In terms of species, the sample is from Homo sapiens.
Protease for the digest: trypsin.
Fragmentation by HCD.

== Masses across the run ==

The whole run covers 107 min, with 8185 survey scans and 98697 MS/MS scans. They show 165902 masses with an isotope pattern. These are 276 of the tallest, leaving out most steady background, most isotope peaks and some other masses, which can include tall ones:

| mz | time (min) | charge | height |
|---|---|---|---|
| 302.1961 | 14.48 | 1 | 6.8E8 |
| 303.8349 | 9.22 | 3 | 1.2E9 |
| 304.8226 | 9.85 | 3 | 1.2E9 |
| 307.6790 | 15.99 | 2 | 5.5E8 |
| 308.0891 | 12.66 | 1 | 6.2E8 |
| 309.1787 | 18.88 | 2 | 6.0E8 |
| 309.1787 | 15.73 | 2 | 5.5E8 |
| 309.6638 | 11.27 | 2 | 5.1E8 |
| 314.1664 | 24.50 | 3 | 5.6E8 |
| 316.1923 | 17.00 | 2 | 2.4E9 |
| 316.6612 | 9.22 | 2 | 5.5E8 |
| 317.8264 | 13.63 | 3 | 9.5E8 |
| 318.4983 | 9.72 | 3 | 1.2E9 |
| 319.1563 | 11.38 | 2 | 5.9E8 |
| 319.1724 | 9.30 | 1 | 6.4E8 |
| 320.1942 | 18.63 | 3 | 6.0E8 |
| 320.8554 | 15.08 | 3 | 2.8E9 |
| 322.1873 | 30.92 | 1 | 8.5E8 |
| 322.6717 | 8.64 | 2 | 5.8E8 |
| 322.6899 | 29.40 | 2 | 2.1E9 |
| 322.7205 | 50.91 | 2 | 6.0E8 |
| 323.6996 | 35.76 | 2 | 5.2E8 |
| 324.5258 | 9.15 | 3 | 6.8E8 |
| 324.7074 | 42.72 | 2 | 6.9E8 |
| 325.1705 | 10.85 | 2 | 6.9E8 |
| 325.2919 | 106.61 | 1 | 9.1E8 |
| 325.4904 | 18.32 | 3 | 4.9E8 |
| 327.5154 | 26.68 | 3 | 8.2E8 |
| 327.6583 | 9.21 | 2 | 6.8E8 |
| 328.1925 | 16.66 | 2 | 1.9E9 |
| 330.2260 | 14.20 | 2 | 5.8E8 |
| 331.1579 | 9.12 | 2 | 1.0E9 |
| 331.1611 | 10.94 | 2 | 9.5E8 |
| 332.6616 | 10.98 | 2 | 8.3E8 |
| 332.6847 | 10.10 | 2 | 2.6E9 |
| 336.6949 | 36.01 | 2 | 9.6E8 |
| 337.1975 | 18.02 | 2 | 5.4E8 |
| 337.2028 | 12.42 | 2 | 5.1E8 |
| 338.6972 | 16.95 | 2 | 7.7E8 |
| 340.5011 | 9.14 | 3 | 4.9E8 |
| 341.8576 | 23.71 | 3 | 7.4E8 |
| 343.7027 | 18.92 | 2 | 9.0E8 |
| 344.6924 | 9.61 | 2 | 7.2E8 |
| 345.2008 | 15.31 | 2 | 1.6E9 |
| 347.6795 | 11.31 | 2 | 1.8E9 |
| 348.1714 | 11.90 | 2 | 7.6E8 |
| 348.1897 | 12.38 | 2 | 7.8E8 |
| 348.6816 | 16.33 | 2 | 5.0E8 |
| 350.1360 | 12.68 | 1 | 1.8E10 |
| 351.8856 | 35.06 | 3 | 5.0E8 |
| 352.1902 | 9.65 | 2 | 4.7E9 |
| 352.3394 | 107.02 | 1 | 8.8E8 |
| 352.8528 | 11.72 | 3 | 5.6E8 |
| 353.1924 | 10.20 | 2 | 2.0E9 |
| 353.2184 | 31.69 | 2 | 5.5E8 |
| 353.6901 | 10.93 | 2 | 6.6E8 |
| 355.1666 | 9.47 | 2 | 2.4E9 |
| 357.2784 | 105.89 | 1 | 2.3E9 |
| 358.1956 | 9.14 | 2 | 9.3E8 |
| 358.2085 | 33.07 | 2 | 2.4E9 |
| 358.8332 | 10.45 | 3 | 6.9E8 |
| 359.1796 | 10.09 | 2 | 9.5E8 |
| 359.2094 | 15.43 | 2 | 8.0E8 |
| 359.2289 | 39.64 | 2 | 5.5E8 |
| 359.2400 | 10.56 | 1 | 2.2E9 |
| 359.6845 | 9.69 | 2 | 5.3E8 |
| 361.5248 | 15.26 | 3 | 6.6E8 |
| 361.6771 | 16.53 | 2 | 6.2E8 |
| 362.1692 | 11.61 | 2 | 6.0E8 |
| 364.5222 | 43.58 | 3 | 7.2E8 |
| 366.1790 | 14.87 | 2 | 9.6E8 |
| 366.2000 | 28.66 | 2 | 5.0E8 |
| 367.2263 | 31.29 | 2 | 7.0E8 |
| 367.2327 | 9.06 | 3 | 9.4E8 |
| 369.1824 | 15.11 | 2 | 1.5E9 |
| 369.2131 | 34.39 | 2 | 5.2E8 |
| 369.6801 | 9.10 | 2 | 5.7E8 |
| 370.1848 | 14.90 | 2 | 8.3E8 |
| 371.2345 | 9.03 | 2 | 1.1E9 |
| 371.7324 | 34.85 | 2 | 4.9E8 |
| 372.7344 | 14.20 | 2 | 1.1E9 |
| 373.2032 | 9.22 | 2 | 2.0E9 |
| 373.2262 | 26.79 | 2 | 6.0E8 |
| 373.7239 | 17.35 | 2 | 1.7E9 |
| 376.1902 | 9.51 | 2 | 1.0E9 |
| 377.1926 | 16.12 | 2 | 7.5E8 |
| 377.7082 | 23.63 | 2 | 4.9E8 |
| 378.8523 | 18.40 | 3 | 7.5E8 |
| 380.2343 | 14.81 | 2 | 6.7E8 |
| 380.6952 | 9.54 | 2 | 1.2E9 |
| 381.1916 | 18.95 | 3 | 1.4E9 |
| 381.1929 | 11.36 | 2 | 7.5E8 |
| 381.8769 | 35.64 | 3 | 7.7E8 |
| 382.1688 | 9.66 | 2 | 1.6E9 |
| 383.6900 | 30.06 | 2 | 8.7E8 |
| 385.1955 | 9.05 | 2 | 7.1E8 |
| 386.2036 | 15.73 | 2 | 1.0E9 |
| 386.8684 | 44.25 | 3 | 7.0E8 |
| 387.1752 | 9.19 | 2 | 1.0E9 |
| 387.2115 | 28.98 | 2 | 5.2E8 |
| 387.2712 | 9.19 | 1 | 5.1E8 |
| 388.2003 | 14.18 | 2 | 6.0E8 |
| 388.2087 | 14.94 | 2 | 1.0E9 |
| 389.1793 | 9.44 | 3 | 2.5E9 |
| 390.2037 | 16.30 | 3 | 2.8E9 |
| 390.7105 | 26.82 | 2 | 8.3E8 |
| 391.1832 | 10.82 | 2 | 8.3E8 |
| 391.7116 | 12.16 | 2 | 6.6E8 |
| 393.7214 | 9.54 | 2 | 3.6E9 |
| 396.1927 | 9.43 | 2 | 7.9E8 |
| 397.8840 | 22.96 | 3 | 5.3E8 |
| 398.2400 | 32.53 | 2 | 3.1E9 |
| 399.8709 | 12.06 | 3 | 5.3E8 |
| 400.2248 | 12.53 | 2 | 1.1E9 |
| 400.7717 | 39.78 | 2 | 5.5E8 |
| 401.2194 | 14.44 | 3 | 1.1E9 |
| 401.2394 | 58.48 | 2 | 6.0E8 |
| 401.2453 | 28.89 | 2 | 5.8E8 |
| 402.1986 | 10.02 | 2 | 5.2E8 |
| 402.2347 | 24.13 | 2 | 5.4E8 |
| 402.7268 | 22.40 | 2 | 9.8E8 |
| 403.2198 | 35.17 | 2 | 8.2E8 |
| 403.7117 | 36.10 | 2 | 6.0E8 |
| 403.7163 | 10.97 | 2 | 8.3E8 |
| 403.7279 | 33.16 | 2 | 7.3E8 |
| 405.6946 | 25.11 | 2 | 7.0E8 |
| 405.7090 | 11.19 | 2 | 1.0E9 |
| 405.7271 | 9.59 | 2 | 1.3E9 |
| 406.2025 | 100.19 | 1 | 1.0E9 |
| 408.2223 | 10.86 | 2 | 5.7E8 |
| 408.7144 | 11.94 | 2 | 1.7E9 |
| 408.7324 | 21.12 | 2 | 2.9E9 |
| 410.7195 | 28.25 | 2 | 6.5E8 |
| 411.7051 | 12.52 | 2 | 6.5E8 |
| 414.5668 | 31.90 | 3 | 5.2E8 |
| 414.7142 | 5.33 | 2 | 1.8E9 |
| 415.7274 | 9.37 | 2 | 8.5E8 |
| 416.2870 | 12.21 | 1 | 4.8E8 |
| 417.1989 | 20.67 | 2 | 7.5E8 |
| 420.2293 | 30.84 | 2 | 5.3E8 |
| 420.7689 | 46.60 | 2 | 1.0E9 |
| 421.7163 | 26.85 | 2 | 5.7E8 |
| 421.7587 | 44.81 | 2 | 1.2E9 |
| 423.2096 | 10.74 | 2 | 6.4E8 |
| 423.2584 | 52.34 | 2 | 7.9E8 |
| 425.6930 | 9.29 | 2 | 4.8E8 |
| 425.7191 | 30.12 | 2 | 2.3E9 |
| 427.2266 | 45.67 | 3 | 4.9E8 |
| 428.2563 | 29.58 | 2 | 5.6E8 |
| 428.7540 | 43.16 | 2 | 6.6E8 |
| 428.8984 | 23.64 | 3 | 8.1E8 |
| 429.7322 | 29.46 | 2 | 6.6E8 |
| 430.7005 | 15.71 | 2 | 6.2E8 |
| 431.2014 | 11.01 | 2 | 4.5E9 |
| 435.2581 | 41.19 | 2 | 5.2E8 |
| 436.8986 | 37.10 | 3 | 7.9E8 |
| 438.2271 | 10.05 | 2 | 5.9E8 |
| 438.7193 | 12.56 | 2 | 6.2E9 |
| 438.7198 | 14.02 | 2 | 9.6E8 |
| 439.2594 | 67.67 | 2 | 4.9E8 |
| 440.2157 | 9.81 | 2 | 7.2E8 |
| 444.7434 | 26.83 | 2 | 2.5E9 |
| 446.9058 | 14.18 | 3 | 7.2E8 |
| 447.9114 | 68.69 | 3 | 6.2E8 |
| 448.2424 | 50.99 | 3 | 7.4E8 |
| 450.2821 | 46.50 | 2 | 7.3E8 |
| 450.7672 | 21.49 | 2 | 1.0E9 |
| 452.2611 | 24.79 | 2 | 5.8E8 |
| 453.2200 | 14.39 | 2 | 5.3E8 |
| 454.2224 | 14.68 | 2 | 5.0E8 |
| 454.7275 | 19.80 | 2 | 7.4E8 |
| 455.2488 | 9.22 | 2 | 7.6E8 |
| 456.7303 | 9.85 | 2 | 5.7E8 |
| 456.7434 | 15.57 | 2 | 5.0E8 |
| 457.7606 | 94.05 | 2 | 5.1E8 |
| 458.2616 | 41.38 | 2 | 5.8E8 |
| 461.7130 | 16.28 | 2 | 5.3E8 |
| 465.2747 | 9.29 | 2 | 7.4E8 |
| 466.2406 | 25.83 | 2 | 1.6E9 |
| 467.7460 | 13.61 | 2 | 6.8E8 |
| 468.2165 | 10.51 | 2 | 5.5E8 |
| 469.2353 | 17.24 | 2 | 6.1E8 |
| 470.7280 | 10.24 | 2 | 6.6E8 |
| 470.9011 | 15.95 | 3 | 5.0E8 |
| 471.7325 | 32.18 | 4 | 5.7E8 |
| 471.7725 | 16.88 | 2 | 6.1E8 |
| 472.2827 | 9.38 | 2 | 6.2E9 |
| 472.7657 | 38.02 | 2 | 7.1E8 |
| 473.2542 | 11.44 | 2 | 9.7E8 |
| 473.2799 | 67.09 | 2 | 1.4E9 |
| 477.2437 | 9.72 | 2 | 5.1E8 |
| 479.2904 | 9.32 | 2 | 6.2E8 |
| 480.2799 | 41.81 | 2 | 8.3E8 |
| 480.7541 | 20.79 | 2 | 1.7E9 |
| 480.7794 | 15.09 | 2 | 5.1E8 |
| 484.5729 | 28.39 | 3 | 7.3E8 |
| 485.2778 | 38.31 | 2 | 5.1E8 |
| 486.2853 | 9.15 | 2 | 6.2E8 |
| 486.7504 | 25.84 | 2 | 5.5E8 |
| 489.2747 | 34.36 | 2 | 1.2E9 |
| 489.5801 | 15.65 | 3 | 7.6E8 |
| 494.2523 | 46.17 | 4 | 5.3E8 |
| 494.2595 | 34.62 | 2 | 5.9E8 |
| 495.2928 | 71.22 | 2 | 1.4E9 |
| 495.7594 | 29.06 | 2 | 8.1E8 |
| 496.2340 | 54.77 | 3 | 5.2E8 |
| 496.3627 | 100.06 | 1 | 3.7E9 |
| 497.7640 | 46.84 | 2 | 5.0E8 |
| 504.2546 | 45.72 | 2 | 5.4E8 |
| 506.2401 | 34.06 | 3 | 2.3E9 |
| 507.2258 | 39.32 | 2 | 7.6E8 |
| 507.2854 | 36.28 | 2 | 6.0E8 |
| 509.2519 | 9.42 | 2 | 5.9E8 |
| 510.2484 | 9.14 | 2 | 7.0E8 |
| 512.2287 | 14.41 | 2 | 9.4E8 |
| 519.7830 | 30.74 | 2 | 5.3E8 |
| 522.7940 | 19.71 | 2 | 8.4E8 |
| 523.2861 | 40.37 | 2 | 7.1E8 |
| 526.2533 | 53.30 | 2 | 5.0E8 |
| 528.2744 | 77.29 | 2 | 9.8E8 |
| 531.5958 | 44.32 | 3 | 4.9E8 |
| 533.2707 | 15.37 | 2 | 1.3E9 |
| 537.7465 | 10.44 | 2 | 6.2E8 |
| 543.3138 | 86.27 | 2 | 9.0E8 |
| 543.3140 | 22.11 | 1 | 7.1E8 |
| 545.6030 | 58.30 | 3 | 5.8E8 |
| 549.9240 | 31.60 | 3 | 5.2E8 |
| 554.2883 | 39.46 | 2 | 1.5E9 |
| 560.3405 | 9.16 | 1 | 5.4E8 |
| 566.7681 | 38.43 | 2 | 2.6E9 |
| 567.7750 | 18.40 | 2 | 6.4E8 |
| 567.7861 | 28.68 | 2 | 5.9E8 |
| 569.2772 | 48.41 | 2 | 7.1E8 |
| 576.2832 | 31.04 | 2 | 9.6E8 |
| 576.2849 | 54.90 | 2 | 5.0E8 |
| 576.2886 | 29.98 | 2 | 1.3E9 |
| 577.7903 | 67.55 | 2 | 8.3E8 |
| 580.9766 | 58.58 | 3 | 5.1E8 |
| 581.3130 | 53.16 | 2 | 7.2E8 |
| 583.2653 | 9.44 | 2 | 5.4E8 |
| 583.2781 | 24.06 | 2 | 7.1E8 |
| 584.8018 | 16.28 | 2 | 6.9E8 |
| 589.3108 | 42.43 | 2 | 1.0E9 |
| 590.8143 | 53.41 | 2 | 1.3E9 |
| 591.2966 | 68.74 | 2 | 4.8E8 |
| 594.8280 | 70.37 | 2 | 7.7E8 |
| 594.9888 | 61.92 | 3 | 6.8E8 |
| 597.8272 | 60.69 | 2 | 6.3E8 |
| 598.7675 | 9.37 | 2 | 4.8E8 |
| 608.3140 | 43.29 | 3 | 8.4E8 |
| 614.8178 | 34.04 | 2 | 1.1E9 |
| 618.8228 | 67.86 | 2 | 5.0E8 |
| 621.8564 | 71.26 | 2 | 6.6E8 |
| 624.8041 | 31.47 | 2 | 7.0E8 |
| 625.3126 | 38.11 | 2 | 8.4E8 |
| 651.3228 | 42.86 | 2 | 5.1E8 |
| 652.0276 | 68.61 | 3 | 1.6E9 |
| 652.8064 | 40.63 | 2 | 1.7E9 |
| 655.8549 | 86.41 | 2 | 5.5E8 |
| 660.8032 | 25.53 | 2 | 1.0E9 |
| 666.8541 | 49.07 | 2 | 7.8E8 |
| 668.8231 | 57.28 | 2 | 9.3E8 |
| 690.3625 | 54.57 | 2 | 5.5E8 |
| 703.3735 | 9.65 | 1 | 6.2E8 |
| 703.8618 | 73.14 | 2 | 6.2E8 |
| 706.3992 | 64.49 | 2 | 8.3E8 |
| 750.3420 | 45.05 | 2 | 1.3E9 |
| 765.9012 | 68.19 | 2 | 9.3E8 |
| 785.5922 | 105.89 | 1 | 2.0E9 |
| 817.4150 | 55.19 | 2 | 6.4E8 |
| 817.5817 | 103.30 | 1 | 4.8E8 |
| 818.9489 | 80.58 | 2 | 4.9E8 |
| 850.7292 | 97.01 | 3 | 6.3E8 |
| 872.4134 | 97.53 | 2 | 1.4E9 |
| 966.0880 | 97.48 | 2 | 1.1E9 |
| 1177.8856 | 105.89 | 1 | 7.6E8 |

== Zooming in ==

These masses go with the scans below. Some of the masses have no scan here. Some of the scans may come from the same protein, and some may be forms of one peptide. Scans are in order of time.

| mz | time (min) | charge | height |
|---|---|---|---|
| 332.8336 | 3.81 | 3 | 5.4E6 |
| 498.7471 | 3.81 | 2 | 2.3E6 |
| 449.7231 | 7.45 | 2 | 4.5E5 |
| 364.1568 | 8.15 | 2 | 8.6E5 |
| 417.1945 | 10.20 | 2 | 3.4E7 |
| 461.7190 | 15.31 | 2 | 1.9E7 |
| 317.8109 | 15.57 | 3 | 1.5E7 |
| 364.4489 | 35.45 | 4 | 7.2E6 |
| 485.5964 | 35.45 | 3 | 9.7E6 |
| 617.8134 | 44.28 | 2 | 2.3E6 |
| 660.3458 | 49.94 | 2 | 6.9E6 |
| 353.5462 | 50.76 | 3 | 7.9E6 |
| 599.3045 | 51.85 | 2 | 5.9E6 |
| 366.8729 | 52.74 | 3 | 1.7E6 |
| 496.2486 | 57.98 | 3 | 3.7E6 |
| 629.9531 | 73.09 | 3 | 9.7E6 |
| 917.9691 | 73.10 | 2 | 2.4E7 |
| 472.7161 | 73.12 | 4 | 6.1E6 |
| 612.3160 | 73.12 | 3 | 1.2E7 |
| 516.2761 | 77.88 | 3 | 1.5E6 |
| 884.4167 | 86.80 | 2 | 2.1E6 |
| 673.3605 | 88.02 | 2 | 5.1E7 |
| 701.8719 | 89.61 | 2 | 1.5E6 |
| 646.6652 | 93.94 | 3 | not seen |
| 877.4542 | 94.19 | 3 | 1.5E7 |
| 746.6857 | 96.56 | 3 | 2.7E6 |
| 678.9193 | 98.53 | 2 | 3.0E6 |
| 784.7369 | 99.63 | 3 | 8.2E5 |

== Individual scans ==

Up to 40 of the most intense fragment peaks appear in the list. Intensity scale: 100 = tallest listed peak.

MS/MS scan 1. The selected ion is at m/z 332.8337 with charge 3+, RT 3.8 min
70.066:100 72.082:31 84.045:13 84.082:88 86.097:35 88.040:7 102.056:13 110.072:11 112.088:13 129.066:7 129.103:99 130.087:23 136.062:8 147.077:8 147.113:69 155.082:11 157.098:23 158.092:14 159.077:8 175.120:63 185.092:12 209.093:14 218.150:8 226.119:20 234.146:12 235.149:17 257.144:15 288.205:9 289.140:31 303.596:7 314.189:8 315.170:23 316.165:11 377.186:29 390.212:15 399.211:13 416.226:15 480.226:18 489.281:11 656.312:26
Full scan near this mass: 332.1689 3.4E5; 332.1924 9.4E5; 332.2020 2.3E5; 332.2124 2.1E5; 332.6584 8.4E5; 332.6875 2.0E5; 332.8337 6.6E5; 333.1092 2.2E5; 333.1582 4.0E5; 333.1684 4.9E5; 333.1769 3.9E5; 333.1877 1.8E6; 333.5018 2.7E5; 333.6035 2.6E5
What it could be:
1) DKPGAESHR	secure
Fragment matches:
70.07	immonium P
84.08	immonium K-NH3
175.12	y1
377.19	y7^2+
656.31	y6
226.12	b2-H2O
158.09	y1-NH3
112.09	immonium R-NH3
399.21	y3
84.05	immonium E-H2O
102.06	immonium E
110.07	immonium H
88.04	a1

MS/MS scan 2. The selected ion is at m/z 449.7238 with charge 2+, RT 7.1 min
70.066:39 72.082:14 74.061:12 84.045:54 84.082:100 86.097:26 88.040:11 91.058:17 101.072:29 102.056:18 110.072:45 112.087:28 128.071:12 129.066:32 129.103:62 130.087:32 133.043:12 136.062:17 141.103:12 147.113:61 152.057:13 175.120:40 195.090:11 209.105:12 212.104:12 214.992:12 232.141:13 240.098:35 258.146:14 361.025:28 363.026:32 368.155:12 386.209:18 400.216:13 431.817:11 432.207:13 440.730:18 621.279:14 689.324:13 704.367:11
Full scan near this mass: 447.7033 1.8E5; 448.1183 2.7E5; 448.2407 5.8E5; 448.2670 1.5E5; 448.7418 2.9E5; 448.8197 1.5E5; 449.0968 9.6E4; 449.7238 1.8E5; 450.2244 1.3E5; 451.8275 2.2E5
What it could be: no confident match

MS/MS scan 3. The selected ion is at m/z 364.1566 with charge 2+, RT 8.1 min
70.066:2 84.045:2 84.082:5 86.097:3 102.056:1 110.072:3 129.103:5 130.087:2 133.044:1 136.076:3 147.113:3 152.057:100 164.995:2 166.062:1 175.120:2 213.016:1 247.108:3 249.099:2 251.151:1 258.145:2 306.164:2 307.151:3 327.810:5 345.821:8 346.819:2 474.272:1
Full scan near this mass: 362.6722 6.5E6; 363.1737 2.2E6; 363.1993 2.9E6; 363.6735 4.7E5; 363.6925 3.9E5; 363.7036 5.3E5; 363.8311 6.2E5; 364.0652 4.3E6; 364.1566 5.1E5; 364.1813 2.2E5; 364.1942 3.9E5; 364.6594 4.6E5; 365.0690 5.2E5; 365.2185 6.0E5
What it could be: unidentified

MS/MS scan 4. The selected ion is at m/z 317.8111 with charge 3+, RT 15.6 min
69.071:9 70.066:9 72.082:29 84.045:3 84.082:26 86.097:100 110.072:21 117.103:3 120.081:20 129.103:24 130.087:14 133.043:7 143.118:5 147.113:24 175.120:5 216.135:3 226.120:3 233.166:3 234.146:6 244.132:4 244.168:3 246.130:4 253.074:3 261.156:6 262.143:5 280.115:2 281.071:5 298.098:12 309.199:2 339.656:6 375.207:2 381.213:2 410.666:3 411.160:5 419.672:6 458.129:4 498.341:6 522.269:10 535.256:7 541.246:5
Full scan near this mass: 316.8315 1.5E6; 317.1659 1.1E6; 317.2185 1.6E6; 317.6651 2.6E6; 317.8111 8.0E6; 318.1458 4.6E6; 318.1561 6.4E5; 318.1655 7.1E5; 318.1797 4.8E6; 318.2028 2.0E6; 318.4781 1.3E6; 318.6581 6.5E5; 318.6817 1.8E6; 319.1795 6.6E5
What it could be:
1) IC(+57.02)HC(+57.02)FSK	secure
Fragment matches:
86.10	immonium L/I
84.08	immonium K-NH3
147.11	y1
129.10	y1-H2O
110.07	immonium H
120.08	immonium F
130.09	y1-NH3
298.10	internal-C(+57.02)H
133.04	immonium C(cam)
234.15	y2
419.67	y6^2+
339.66	y5^2+
411.16	y6-NH3^2+
541.25	y4
458.13	internal-C(+57.02)HC(+57.02)
246.13	a2
410.67	y6-H2O^2+
216.14	y2-H2O
280.12	y6^3+
381.21	y3

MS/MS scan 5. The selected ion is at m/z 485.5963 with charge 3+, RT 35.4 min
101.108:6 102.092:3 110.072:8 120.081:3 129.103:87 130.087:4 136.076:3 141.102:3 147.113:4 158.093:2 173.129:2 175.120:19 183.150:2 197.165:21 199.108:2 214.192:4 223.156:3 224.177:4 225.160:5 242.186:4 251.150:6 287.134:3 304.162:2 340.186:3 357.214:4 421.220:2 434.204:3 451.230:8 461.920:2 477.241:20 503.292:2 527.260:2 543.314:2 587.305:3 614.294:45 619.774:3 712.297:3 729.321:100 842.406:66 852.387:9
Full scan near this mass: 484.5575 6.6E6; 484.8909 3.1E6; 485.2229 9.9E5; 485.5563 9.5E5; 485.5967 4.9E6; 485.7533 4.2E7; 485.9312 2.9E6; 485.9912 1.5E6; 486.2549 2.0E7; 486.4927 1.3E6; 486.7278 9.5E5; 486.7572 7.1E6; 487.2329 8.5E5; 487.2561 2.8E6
What it could be:
1) APLHLHENPDLAK	probable
Fragment matches:
129.10	y1-H2O
110.07	immonium H
101.11	immonium K
147.11	y1
130.09	y1-NH3
141.10	a2
587.31	y10^2+
461.92	y12^3+
543.31	y5
Looks chimeric with: KIDYFER, charge 2, m/z 485.75; its peaks: y1 175.12, b2 242.19, y2 304.16, b3 357.21, y3 451.23, y4 614.29, y5 729.32, y6 842.41

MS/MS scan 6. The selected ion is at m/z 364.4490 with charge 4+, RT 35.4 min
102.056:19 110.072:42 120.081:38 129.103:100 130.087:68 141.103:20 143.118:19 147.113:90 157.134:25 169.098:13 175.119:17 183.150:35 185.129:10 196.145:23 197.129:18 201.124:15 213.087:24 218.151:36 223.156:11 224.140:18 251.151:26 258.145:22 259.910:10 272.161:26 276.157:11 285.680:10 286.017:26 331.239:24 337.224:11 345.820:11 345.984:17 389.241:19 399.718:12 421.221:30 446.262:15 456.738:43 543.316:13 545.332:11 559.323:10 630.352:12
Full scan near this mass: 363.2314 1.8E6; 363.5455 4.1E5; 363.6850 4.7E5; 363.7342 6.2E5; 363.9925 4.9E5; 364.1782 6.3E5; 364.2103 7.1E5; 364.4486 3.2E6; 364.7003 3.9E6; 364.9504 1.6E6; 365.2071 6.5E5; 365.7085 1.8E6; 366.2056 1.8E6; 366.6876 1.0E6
What it could be:
1) APLHLHENPDLAK	secure
Fragment matches:
129.10	y1-H2O
147.11	y1
130.09	y1-NH3
456.74	b8^2+
110.07	immonium H
218.15	y2
272.16	y5^2+
251.15	internal-LH
157.13	internal-LA-CO
213.09	internal-PD
331.24	y3
141.10	a2
102.06	immonium E
446.26	y4
201.12	y2-NH3
169.10	b2
543.32	y5
399.72	b7^2+
223.16	internal-LH-CO
185.13	internal-LA

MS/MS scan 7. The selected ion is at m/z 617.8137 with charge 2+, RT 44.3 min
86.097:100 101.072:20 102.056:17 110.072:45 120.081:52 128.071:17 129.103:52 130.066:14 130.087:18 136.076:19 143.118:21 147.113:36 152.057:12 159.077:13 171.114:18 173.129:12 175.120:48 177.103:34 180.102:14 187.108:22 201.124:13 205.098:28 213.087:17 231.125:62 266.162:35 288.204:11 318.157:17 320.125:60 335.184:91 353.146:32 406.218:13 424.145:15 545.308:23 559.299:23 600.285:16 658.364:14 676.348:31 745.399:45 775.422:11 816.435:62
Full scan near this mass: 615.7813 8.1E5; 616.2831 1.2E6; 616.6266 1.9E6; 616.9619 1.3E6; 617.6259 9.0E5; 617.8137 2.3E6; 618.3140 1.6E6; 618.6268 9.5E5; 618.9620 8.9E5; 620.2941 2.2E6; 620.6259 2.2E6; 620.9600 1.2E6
What it could be:
1) GFDVASVQQQR	secure
Fragment matches:
816.44	y7
320.13	b3
120.08	immonium F
175.12	y1
745.40	y6
177.10	a2
205.10	b2
559.30	y4
101.07	immonium Q
658.36	y5

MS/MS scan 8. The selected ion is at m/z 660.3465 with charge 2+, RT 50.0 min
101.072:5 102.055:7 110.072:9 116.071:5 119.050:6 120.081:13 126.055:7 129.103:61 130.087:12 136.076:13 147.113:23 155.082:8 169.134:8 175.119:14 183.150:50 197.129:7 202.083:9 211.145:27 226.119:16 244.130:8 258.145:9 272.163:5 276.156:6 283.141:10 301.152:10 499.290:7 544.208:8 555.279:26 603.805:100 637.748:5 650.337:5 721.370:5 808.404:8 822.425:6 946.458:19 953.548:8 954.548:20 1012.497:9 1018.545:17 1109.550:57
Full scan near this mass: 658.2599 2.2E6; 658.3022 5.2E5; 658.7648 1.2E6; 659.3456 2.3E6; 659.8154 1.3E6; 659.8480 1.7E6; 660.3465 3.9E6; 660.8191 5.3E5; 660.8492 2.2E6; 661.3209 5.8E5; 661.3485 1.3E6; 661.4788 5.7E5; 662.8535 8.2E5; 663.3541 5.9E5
What it could be:
1) LPPGFSASSTVEK	secure
Fragment matches:
603.81	y12^2+
129.10	y1-H2O
1109.55	y11
183.15	a2
211.15	b2
555.28	y11^2+
147.11	y1
120.08	immonium F
130.09	y1-NH3
258.15	y2-H2O
1012.50	y10
808.40	y8
155.08	internal-PG
102.06	immonium E
276.16	y2
721.37	y7
650.34	y6

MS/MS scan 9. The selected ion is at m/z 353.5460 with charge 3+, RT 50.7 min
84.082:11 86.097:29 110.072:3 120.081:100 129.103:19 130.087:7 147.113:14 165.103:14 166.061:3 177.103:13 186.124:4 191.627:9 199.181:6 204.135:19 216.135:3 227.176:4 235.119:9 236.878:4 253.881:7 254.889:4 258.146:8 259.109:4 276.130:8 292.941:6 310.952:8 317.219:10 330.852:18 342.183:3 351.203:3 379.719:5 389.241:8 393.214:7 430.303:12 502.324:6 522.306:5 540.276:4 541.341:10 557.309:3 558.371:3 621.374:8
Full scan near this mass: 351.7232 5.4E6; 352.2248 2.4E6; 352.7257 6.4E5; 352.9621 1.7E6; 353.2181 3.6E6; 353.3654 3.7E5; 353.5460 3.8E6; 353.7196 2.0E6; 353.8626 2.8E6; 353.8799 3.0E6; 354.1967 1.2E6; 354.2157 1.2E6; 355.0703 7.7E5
What it could be:
1) SKPPFLLEK	secure
Fragment matches:
120.08	immonium F
86.10	immonium L/I
129.10	y1-H2O
147.11	y1
84.08	immonium K-NH3
258.15	y2-H2O
389.24	y3
130.09	y1-NH3
393.21	b4-NH3
502.32	y4
199.18	internal-LL-CO
227.18	internal-LL
342.18	internal-PPF
557.31	b5
216.14	b2

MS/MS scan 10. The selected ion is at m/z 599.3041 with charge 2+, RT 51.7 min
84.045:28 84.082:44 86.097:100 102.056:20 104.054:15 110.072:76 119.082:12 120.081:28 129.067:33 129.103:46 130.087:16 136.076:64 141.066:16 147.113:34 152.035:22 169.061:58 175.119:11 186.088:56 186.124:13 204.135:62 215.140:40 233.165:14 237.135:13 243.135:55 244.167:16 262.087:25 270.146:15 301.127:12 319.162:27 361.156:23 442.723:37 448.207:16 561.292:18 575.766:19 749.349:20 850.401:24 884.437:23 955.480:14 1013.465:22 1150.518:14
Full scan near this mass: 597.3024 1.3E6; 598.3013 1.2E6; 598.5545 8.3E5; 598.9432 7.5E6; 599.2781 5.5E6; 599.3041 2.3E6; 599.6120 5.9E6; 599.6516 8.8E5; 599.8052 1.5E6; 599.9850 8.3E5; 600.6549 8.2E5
What it could be:
1) LEAPDADELPK	probable
Fragment matches:
86.10	immonium L/I
243.14	b2
129.10	y1-H2O
84.08	immonium K-NH3
215.14	a2
442.72	y8^2+
147.11	y1
84.05	immonium E-H2O
884.44	y8
102.06	immonium E
244.17	y2
130.09	y1-NH3
955.48	y9
Looks chimeric with: GQTC(+57.02)VVHYTGMLEDGK, charge 3, m/z 598.94; its peaks: b2 186.09, y2 204.14, y3 319.16, y4 448.21, y5 561.29, y7 749.35, y8 850.40, y9 1013.47, y10 1150.52

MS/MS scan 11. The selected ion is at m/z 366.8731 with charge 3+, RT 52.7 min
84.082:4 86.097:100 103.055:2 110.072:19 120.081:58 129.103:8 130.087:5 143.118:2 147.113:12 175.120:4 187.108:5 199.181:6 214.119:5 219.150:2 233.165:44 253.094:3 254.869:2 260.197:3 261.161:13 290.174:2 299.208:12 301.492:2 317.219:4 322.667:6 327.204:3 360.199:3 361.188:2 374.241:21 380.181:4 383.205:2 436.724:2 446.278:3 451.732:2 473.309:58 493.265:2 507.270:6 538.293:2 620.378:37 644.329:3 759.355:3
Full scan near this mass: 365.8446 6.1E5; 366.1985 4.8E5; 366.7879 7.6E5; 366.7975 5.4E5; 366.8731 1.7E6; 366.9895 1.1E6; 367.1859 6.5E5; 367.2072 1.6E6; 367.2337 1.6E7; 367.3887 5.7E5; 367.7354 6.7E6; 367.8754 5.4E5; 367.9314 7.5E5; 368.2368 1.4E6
What it could be:
1) ILLDHFANR	favoured
2) LLLDHFANR	outside chance
Fragment matches for the first candidate:
86.10	immonium L/I
120.08	immonium F
110.07	immonium H
199.18	a2
322.67	y5^2+
507.27	y4
175.12	y1
380.18	y6^2+
253.09	internal-DH
759.36	y6
360.20	y3
644.33	y5
436.72	y7^2+
493.27	y8^2+

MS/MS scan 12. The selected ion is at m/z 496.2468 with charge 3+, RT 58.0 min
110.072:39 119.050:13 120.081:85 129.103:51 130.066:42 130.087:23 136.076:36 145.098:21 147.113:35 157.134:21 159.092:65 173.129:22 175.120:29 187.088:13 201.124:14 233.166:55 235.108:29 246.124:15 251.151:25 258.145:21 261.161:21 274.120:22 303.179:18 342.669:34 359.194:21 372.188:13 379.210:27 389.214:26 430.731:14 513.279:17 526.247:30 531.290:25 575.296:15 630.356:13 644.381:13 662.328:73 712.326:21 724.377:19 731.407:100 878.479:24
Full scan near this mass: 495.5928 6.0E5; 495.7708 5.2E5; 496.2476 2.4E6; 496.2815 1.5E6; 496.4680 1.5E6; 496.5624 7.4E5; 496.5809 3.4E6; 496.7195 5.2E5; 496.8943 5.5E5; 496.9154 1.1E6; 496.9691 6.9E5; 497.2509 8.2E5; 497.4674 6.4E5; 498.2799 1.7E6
What it could be:
1) LHQM(+15.99)WLSWNQK	secure
Fragment matches:
662.33	y5
159.09	immonium W
129.10	y1-H2O
110.07	immonium H
147.11	y1
526.25	b4
379.21	b3
389.21	y3
251.15	b2
130.09	y1-NH3
712.33	b5
258.15	y2-NH3
575.30	y4
372.19	y3-NH3

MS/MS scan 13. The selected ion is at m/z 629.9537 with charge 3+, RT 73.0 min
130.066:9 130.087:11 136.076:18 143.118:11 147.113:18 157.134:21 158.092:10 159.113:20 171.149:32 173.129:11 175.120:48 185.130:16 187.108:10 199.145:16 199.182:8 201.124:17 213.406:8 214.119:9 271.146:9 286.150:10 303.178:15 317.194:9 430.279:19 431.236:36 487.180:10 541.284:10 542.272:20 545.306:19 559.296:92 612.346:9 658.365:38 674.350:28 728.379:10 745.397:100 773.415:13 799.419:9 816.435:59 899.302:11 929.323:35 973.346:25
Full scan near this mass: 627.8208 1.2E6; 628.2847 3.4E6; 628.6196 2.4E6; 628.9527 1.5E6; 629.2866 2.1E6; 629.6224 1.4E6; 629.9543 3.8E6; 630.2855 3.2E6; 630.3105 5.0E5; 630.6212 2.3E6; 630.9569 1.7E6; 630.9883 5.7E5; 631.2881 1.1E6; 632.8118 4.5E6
Against scan 7, this peptide measures about 653.23 Da heavier. Shared peaks include scan 7's y1, y4, y5, y6 and y7. Shifted by that mass: scan 7's b3 to 973.35 (b9 here).
What it could be:
1) IATSLDGFDVASVQQQR and an iron(III) ion in place of three protons (+52.911 Da), position not fixed by the fragments	probable
Fragment matches:
745.40	y6
559.30	y4
816.44	y7
175.12	y1
658.37	y5
431.24	y3
973.35	b9
157.13	a2
542.27	y4-NH3
159.11	internal-SV-CO
201.12	internal-SL
185.13	b2
303.18	y2
173.13	internal-SL-CO
541.28	y4-H2O
187.11	internal-SV
286.15	y2-NH3
158.09	y1-NH3

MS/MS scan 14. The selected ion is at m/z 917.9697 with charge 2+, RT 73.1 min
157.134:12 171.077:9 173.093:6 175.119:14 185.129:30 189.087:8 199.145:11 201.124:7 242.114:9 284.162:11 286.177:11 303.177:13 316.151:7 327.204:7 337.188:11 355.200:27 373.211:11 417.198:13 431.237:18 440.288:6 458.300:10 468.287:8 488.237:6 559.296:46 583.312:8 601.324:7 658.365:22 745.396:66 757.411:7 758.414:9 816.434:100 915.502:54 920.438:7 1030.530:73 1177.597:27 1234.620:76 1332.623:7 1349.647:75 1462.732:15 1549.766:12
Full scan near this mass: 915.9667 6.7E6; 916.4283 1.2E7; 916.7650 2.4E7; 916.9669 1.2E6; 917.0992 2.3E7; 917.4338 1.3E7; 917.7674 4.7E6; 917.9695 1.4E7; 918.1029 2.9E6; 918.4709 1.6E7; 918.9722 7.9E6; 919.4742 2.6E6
Against scan 13, the neutral mass is about 52.91 Da lighter. Recurring here: that scan's b2, y1, y2, y3, y4, y5, y6 and y7. Moved by the same mass: that scan's b9 to 920.44.
What it could be:
1) IATSLDGFDVASVQQQR	secure
Fragment matches:
816.43	y7
1234.62	y11
1349.65	y12
1030.53	y9
745.40	y6
915.50	y8
559.30	y4
185.13	b2
355.20	b4-H2O
658.37	y5
431.24	y3
1462.73	y13
175.12	y1
417.20	internal-TSLD
303.18	y2
1549.77	y14
157.13	a2
373.21	b4
286.18	b3
171.08	internal-TS-H2O
189.09	internal-TS
468.29	b5-H2O
583.31	b6-H2O
316.15	internal-SLD
920.44	b9
601.32	b6
1332.62	y12-NH3
201.12	internal-SL
173.09	internal-AT

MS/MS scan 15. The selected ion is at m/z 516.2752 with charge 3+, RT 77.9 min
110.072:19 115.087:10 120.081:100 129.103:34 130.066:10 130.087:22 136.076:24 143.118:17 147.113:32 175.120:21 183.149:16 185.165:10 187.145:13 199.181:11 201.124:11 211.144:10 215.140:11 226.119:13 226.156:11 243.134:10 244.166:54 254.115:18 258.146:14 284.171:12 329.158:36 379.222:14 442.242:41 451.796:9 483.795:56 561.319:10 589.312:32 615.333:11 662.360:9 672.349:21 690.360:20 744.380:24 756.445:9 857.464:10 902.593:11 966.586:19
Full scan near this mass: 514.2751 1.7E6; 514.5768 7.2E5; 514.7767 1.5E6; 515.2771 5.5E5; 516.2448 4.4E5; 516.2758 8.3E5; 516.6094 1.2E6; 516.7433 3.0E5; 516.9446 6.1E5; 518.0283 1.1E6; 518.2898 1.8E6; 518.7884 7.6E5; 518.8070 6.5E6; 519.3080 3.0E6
What it could be:
1) RGDIFTLEEELPK	secure
Fragment matches:
120.08	immonium F
244.17	y2
442.24	b4
329.16	b3
129.10	y1-H2O
589.31	b5
147.11	y1
744.38	y6
130.09	y1-NH3
672.35	b6-H2O
690.36	b6
183.15	internal-LP-CO
187.15	internal-TL-CO
615.33	y5
215.14	internal-TL
226.16	y2-H2O
857.46	y7
561.32	a5
243.13	internal-LE
211.14	internal-LP
662.36	a6

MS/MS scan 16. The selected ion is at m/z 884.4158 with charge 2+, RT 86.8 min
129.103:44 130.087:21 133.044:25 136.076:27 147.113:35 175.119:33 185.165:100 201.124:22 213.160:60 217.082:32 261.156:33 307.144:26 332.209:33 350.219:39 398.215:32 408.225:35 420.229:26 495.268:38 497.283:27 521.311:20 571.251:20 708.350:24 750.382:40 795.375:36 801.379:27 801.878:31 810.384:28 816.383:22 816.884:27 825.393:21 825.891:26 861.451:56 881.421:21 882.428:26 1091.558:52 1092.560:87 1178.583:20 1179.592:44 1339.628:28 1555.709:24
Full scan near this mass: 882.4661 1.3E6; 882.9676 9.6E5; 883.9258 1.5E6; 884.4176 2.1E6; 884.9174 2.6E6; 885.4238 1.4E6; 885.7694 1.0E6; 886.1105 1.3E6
What it could be: unknown

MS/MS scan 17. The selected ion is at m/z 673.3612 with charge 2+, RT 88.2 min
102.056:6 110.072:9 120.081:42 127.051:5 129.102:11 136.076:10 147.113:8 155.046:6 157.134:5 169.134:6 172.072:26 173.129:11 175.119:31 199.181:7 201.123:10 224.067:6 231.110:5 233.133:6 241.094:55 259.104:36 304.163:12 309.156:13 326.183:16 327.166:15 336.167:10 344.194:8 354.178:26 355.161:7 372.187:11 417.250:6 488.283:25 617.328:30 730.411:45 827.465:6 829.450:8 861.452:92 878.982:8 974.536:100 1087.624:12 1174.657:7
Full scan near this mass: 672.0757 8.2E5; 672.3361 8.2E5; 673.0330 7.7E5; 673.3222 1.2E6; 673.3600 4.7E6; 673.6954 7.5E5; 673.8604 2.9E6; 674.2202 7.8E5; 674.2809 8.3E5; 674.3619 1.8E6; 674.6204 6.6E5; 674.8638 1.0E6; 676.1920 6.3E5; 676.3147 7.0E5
What it could be:
1) GNSIIMLEALER	secure
Fragment matches:
974.54	y8
861.45	y7
241.09	b3-H2O
730.41	y6
259.10	b3
175.12	y1
617.33	y5
172.07	b2
354.18	b4-H2O
488.28	y4
304.16	y2
1087.62	y9
372.19	b4
173.13	internal-SI-CO
201.12	internal-SI
344.19	a4
1174.66	y10
355.16	b4-NH3
155.05	b2-NH3
102.06	immonium E
417.25	y3
231.11	a3

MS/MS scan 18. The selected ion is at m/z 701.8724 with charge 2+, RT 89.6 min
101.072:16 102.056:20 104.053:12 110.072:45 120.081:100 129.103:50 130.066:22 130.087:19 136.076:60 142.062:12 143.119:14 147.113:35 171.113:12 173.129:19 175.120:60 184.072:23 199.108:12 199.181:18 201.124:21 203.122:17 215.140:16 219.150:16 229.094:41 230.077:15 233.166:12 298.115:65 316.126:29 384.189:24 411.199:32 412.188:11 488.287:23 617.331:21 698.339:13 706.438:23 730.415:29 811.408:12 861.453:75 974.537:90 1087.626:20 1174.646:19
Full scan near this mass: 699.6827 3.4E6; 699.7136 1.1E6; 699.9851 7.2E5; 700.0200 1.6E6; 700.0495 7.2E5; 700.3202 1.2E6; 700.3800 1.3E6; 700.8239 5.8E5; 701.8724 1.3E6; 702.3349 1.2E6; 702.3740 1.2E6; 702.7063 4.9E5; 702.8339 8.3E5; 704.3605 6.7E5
Compared with scan 17, the neutral mass is about 57.02 Da heavier. The peaks in common include that scan's y1, y4, y5, y6, y7, y8, y9 and y10. Shifted by that mass: scan 17's b2 to 229.09, b3 to 316.13.
What it could be:
1) (+57.02)-GNSIIMLEALER	uncertain
Fragment matches:
974.54	y8
861.45	y7
298.12	b3-H2O
175.12	y1
229.09	b2
411.20	b4-H2O
316.13	b3
730.42	y6
488.29	y4
201.12	internal-SI
617.33	y5
1087.63	y9
102.06	immonium E
173.13	internal-SI-CO
1174.65	y10
104.05	immonium M
412.19	b4-NH3

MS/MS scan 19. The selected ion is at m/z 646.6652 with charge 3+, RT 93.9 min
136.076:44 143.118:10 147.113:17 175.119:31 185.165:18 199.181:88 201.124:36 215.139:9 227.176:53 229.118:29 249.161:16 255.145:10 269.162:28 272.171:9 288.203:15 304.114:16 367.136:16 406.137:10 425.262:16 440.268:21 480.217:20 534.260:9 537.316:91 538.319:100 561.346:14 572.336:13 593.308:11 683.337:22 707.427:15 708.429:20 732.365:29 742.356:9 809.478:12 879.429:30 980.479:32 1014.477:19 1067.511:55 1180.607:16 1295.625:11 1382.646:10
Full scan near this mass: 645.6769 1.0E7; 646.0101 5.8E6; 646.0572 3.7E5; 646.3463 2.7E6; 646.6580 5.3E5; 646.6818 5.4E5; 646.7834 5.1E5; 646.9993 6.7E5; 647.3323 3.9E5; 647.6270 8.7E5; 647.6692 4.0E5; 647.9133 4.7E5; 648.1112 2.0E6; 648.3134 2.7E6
What it could be:
1) LLVETSDLSTFC(+57.02)FHLR	secure
Fragment matches:
199.18	a2
1067.51	y8
227.18	b2
201.12	internal-LS
980.48	y7
175.12	y1
879.43	y6
732.37	y5
229.12	internal-VE
1180.61	y9
304.11	internal-TSD
425.26	y3
288.20	y2
572.34	y4
1295.63	y10
1382.65	y11
742.36	y12^2+
534.26	y8^2+
Looks chimeric with: DNHLLGTFDLTGIPPAPR, charge 3, m/z 645.34; its peaks: y2 272.17, b3 367.14, y5 537.32, b5 593.31, y7 707.43

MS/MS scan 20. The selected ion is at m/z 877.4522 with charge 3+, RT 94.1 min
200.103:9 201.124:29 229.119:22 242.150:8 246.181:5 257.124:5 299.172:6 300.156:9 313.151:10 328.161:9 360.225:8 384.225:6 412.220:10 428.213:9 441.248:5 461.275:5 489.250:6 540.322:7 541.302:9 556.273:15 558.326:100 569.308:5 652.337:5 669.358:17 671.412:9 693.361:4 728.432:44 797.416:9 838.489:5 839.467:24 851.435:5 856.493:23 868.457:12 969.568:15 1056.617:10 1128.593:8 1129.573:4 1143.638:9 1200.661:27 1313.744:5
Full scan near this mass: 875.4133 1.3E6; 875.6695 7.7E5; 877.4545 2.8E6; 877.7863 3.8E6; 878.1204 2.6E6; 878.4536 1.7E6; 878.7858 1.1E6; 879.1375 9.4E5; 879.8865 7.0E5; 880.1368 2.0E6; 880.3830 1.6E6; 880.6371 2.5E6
What it could be:
1) DIAQQLQATC(+57.02)TSLGSSIQGLPTNVK	secure
Fragment matches:
558.33	y5
728.43	y7
201.12	a2
1200.66	y12
839.47	y8-NH3
856.49	y8
229.12	b2
669.36	b6
969.57	y9
556.27	b5
868.46	b8
412.22	internal-PTNV
313.15	internal-PTN
300.16	b3
1143.64	y11
200.10	internal-AQ
797.42	b7
671.41	y6
428.21	b4
328.16	internal-AQQ
541.30	y5-NH3
242.15	internal-QL
360.23	y3
299.17	internal-IQG
257.12	internal-QQ
652.34	b6-NH3
246.18	y2
461.28	y4
1313.74	y13
441.25	internal-IAQQ
851.44	b8-NH3

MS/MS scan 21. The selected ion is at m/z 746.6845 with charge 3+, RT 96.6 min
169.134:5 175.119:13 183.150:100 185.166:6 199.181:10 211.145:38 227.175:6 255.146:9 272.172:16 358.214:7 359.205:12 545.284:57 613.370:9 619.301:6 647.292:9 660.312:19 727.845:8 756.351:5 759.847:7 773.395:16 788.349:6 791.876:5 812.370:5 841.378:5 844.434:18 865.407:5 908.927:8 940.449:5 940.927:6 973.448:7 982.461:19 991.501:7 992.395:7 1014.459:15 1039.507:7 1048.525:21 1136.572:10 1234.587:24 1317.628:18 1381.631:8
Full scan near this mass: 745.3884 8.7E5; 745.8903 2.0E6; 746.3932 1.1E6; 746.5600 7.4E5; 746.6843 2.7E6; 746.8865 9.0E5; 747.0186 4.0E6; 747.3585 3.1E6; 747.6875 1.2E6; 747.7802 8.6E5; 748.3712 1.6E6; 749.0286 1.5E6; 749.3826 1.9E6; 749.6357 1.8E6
What it could be:
1) PIFSFAGHM(+15.99)GEGFALDWSPR	secure
Fragment matches:
183.15	a2
545.28	y4
211.15	b2
1234.59	y11
1048.53	y9
660.31	y5
982.46	y18-CH4SO^2+
844.43	y7
1317.63	y12-CH4SO
272.17	y2
773.40	y6
1014.46	y18^2+
175.12	y1
359.21	y3
255.15	y2-NH3
908.93	y17-CH4SO^2+
727.85	y13-CH4SO^2+
1381.63	y12
358.21	b3
759.85	y13^2+
991.50	y8
940.93	y17^2+
788.35	y14^2+

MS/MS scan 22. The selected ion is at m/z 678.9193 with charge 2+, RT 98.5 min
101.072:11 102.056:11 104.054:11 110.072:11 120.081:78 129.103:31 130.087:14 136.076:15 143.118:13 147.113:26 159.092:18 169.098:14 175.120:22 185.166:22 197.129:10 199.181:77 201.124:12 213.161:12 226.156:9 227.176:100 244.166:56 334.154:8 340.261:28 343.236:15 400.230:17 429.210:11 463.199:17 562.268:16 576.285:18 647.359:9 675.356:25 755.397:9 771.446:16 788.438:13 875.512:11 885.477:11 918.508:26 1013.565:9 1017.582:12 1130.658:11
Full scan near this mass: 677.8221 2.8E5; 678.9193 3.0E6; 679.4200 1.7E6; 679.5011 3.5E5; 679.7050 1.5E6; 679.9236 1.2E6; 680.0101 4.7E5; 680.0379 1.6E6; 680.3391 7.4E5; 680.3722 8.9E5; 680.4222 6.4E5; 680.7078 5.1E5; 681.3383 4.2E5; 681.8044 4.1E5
What it could be:
1) LLLVFWEIVPK	secure
Fragment matches:
227.18	b2
120.08	immonium F
199.18	a2
244.17	y2
129.10	y1-H2O
340.26	b3
147.11	y1
918.51	y7
185.17	internal-LV-CO
576.29	internal-FWEI
159.09	immonium W
463.20	internal-FWE
771.45	y6
562.27	internal-VFWE
343.24	y3
130.09	y1-NH3
1017.58	y8
213.16	internal-LV
102.06	immonium E
1130.66	y9
197.13	internal-VP
226.16	y2-H2O
334.15	internal-FW

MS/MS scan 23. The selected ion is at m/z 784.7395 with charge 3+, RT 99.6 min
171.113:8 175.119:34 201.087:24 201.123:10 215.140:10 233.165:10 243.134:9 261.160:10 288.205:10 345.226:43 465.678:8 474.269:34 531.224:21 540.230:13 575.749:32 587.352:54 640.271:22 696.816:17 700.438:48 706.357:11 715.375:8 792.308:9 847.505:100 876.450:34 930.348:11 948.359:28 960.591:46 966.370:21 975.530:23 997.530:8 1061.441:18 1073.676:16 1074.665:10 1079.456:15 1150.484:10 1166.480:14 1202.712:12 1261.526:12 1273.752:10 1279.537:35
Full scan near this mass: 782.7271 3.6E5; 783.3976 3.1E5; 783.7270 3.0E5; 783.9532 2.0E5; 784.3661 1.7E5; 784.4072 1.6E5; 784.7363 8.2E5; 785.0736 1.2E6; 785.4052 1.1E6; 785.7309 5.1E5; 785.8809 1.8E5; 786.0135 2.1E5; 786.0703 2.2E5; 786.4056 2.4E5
What it could be:
1) TPEDYADSSIAELLFLLEGIR	secure
Fragment matches:
847.51	y7
587.35	y5
700.44	y6
960.59	y8
345.23	y3
1279.54	b12
474.27	y4
175.12	y1
948.36	b9-H2O
201.09	internal-AE
966.37	b9
1061.44	b10-H2O
1073.68	y9
1079.46	b10
1261.53	b12-H2O
1202.71	y10
233.17	internal-LF-CO
261.16	internal-LF
288.21	y2
1150.48	b11
201.12	internal-SI
1273.75	y11
215.14	internal-EL-CO
792.31	b7
243.13	internal-EL
171.11	a2

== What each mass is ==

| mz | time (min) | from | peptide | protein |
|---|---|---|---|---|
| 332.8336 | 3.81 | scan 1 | DKPGAESHR | NCKAP1L |
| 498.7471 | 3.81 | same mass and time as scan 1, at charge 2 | DKPGAESHR | NCKAP1L |
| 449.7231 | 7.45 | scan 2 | not assigned | - |
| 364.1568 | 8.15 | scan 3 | not assigned | - |
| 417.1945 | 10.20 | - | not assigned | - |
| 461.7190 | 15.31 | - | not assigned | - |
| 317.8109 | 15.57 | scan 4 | IC(+57.02)HC(+57.02)FSK | DNAJC3 |
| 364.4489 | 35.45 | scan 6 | APLHLHENPDLAK | NCKAP1L |
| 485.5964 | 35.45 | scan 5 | APLHLHENPDLAK | NCKAP1L |
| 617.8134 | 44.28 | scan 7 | GFDVASVQQQR | PLIN3 |
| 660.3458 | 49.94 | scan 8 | LPPGFSASSTVEK | NUP155 |
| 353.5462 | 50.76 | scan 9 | SKPPFLLEK | NCKAP1L |
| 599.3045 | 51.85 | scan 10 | LEAPDADELPK | ACO2 |
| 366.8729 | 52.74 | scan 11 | ILLDHFANR (I or L uncertain) | NOTCH2 (or a close relative) |
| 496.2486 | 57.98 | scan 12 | LHQM(+15.99)WLSWNQK | PLIN3 |
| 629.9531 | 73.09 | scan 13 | IATSLDGFDVASVQQQR plus an iron(III) ion in place of three protons (+52.911 Da), site not determined | PLIN3 |
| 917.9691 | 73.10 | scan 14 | IATSLDGFDVASVQQQR | PLIN3 |
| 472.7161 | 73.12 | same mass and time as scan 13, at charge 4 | IATSLDGFDVASVQQQR with an iron(III) ion in place of three protons (+52.911 Da); the site is not settled | PLIN3 |
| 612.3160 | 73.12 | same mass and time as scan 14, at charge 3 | IATSLDGFDVASVQQQR | PLIN3 |
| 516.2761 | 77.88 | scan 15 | RGDIFTLEEELPK | KDM4B |
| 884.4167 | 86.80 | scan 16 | not assigned | - |
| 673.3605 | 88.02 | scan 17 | GNSIIMLEALER | SNRPGP15 (or a close relative) |
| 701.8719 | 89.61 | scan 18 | (+57.02)-GNSIIMLEALER (uncertain) | SNRPGP15 (or a close relative), if the peptide is right |
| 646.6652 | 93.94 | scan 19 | LLVETSDLSTFC(+57.02)FHLR | NCKAP1L |
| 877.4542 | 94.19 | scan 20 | DIAQQLQATC(+57.02)TSLGSSIQGLPTNVK | PLIN3 |
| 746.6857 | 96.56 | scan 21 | PIFSFAGHM(+15.99)GEGFALDWSPR | GRWD1 |
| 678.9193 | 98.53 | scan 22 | LLLVFWEIVPK | COPB1 |
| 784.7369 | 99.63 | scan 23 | TPEDYADSSIAELLFLLEGIR | NCKAP1L |

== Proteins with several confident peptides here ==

- Scans 1, 5, 6, 9, 19 and 23: 5 peptides of Nck-associated protein 1-like (NCKAP1L, P55160). These scans cover residues 41-49, 395-415, 501-513, 531-546 and 659-667 of its 1127 residues.
- Scans 7, 12, 13, 14 and 20: 4 peptides of Perilipin-3 (PLIN3, O60664). These scans cover residues 214-230, 297-307 and 332-356 of its 434 residues.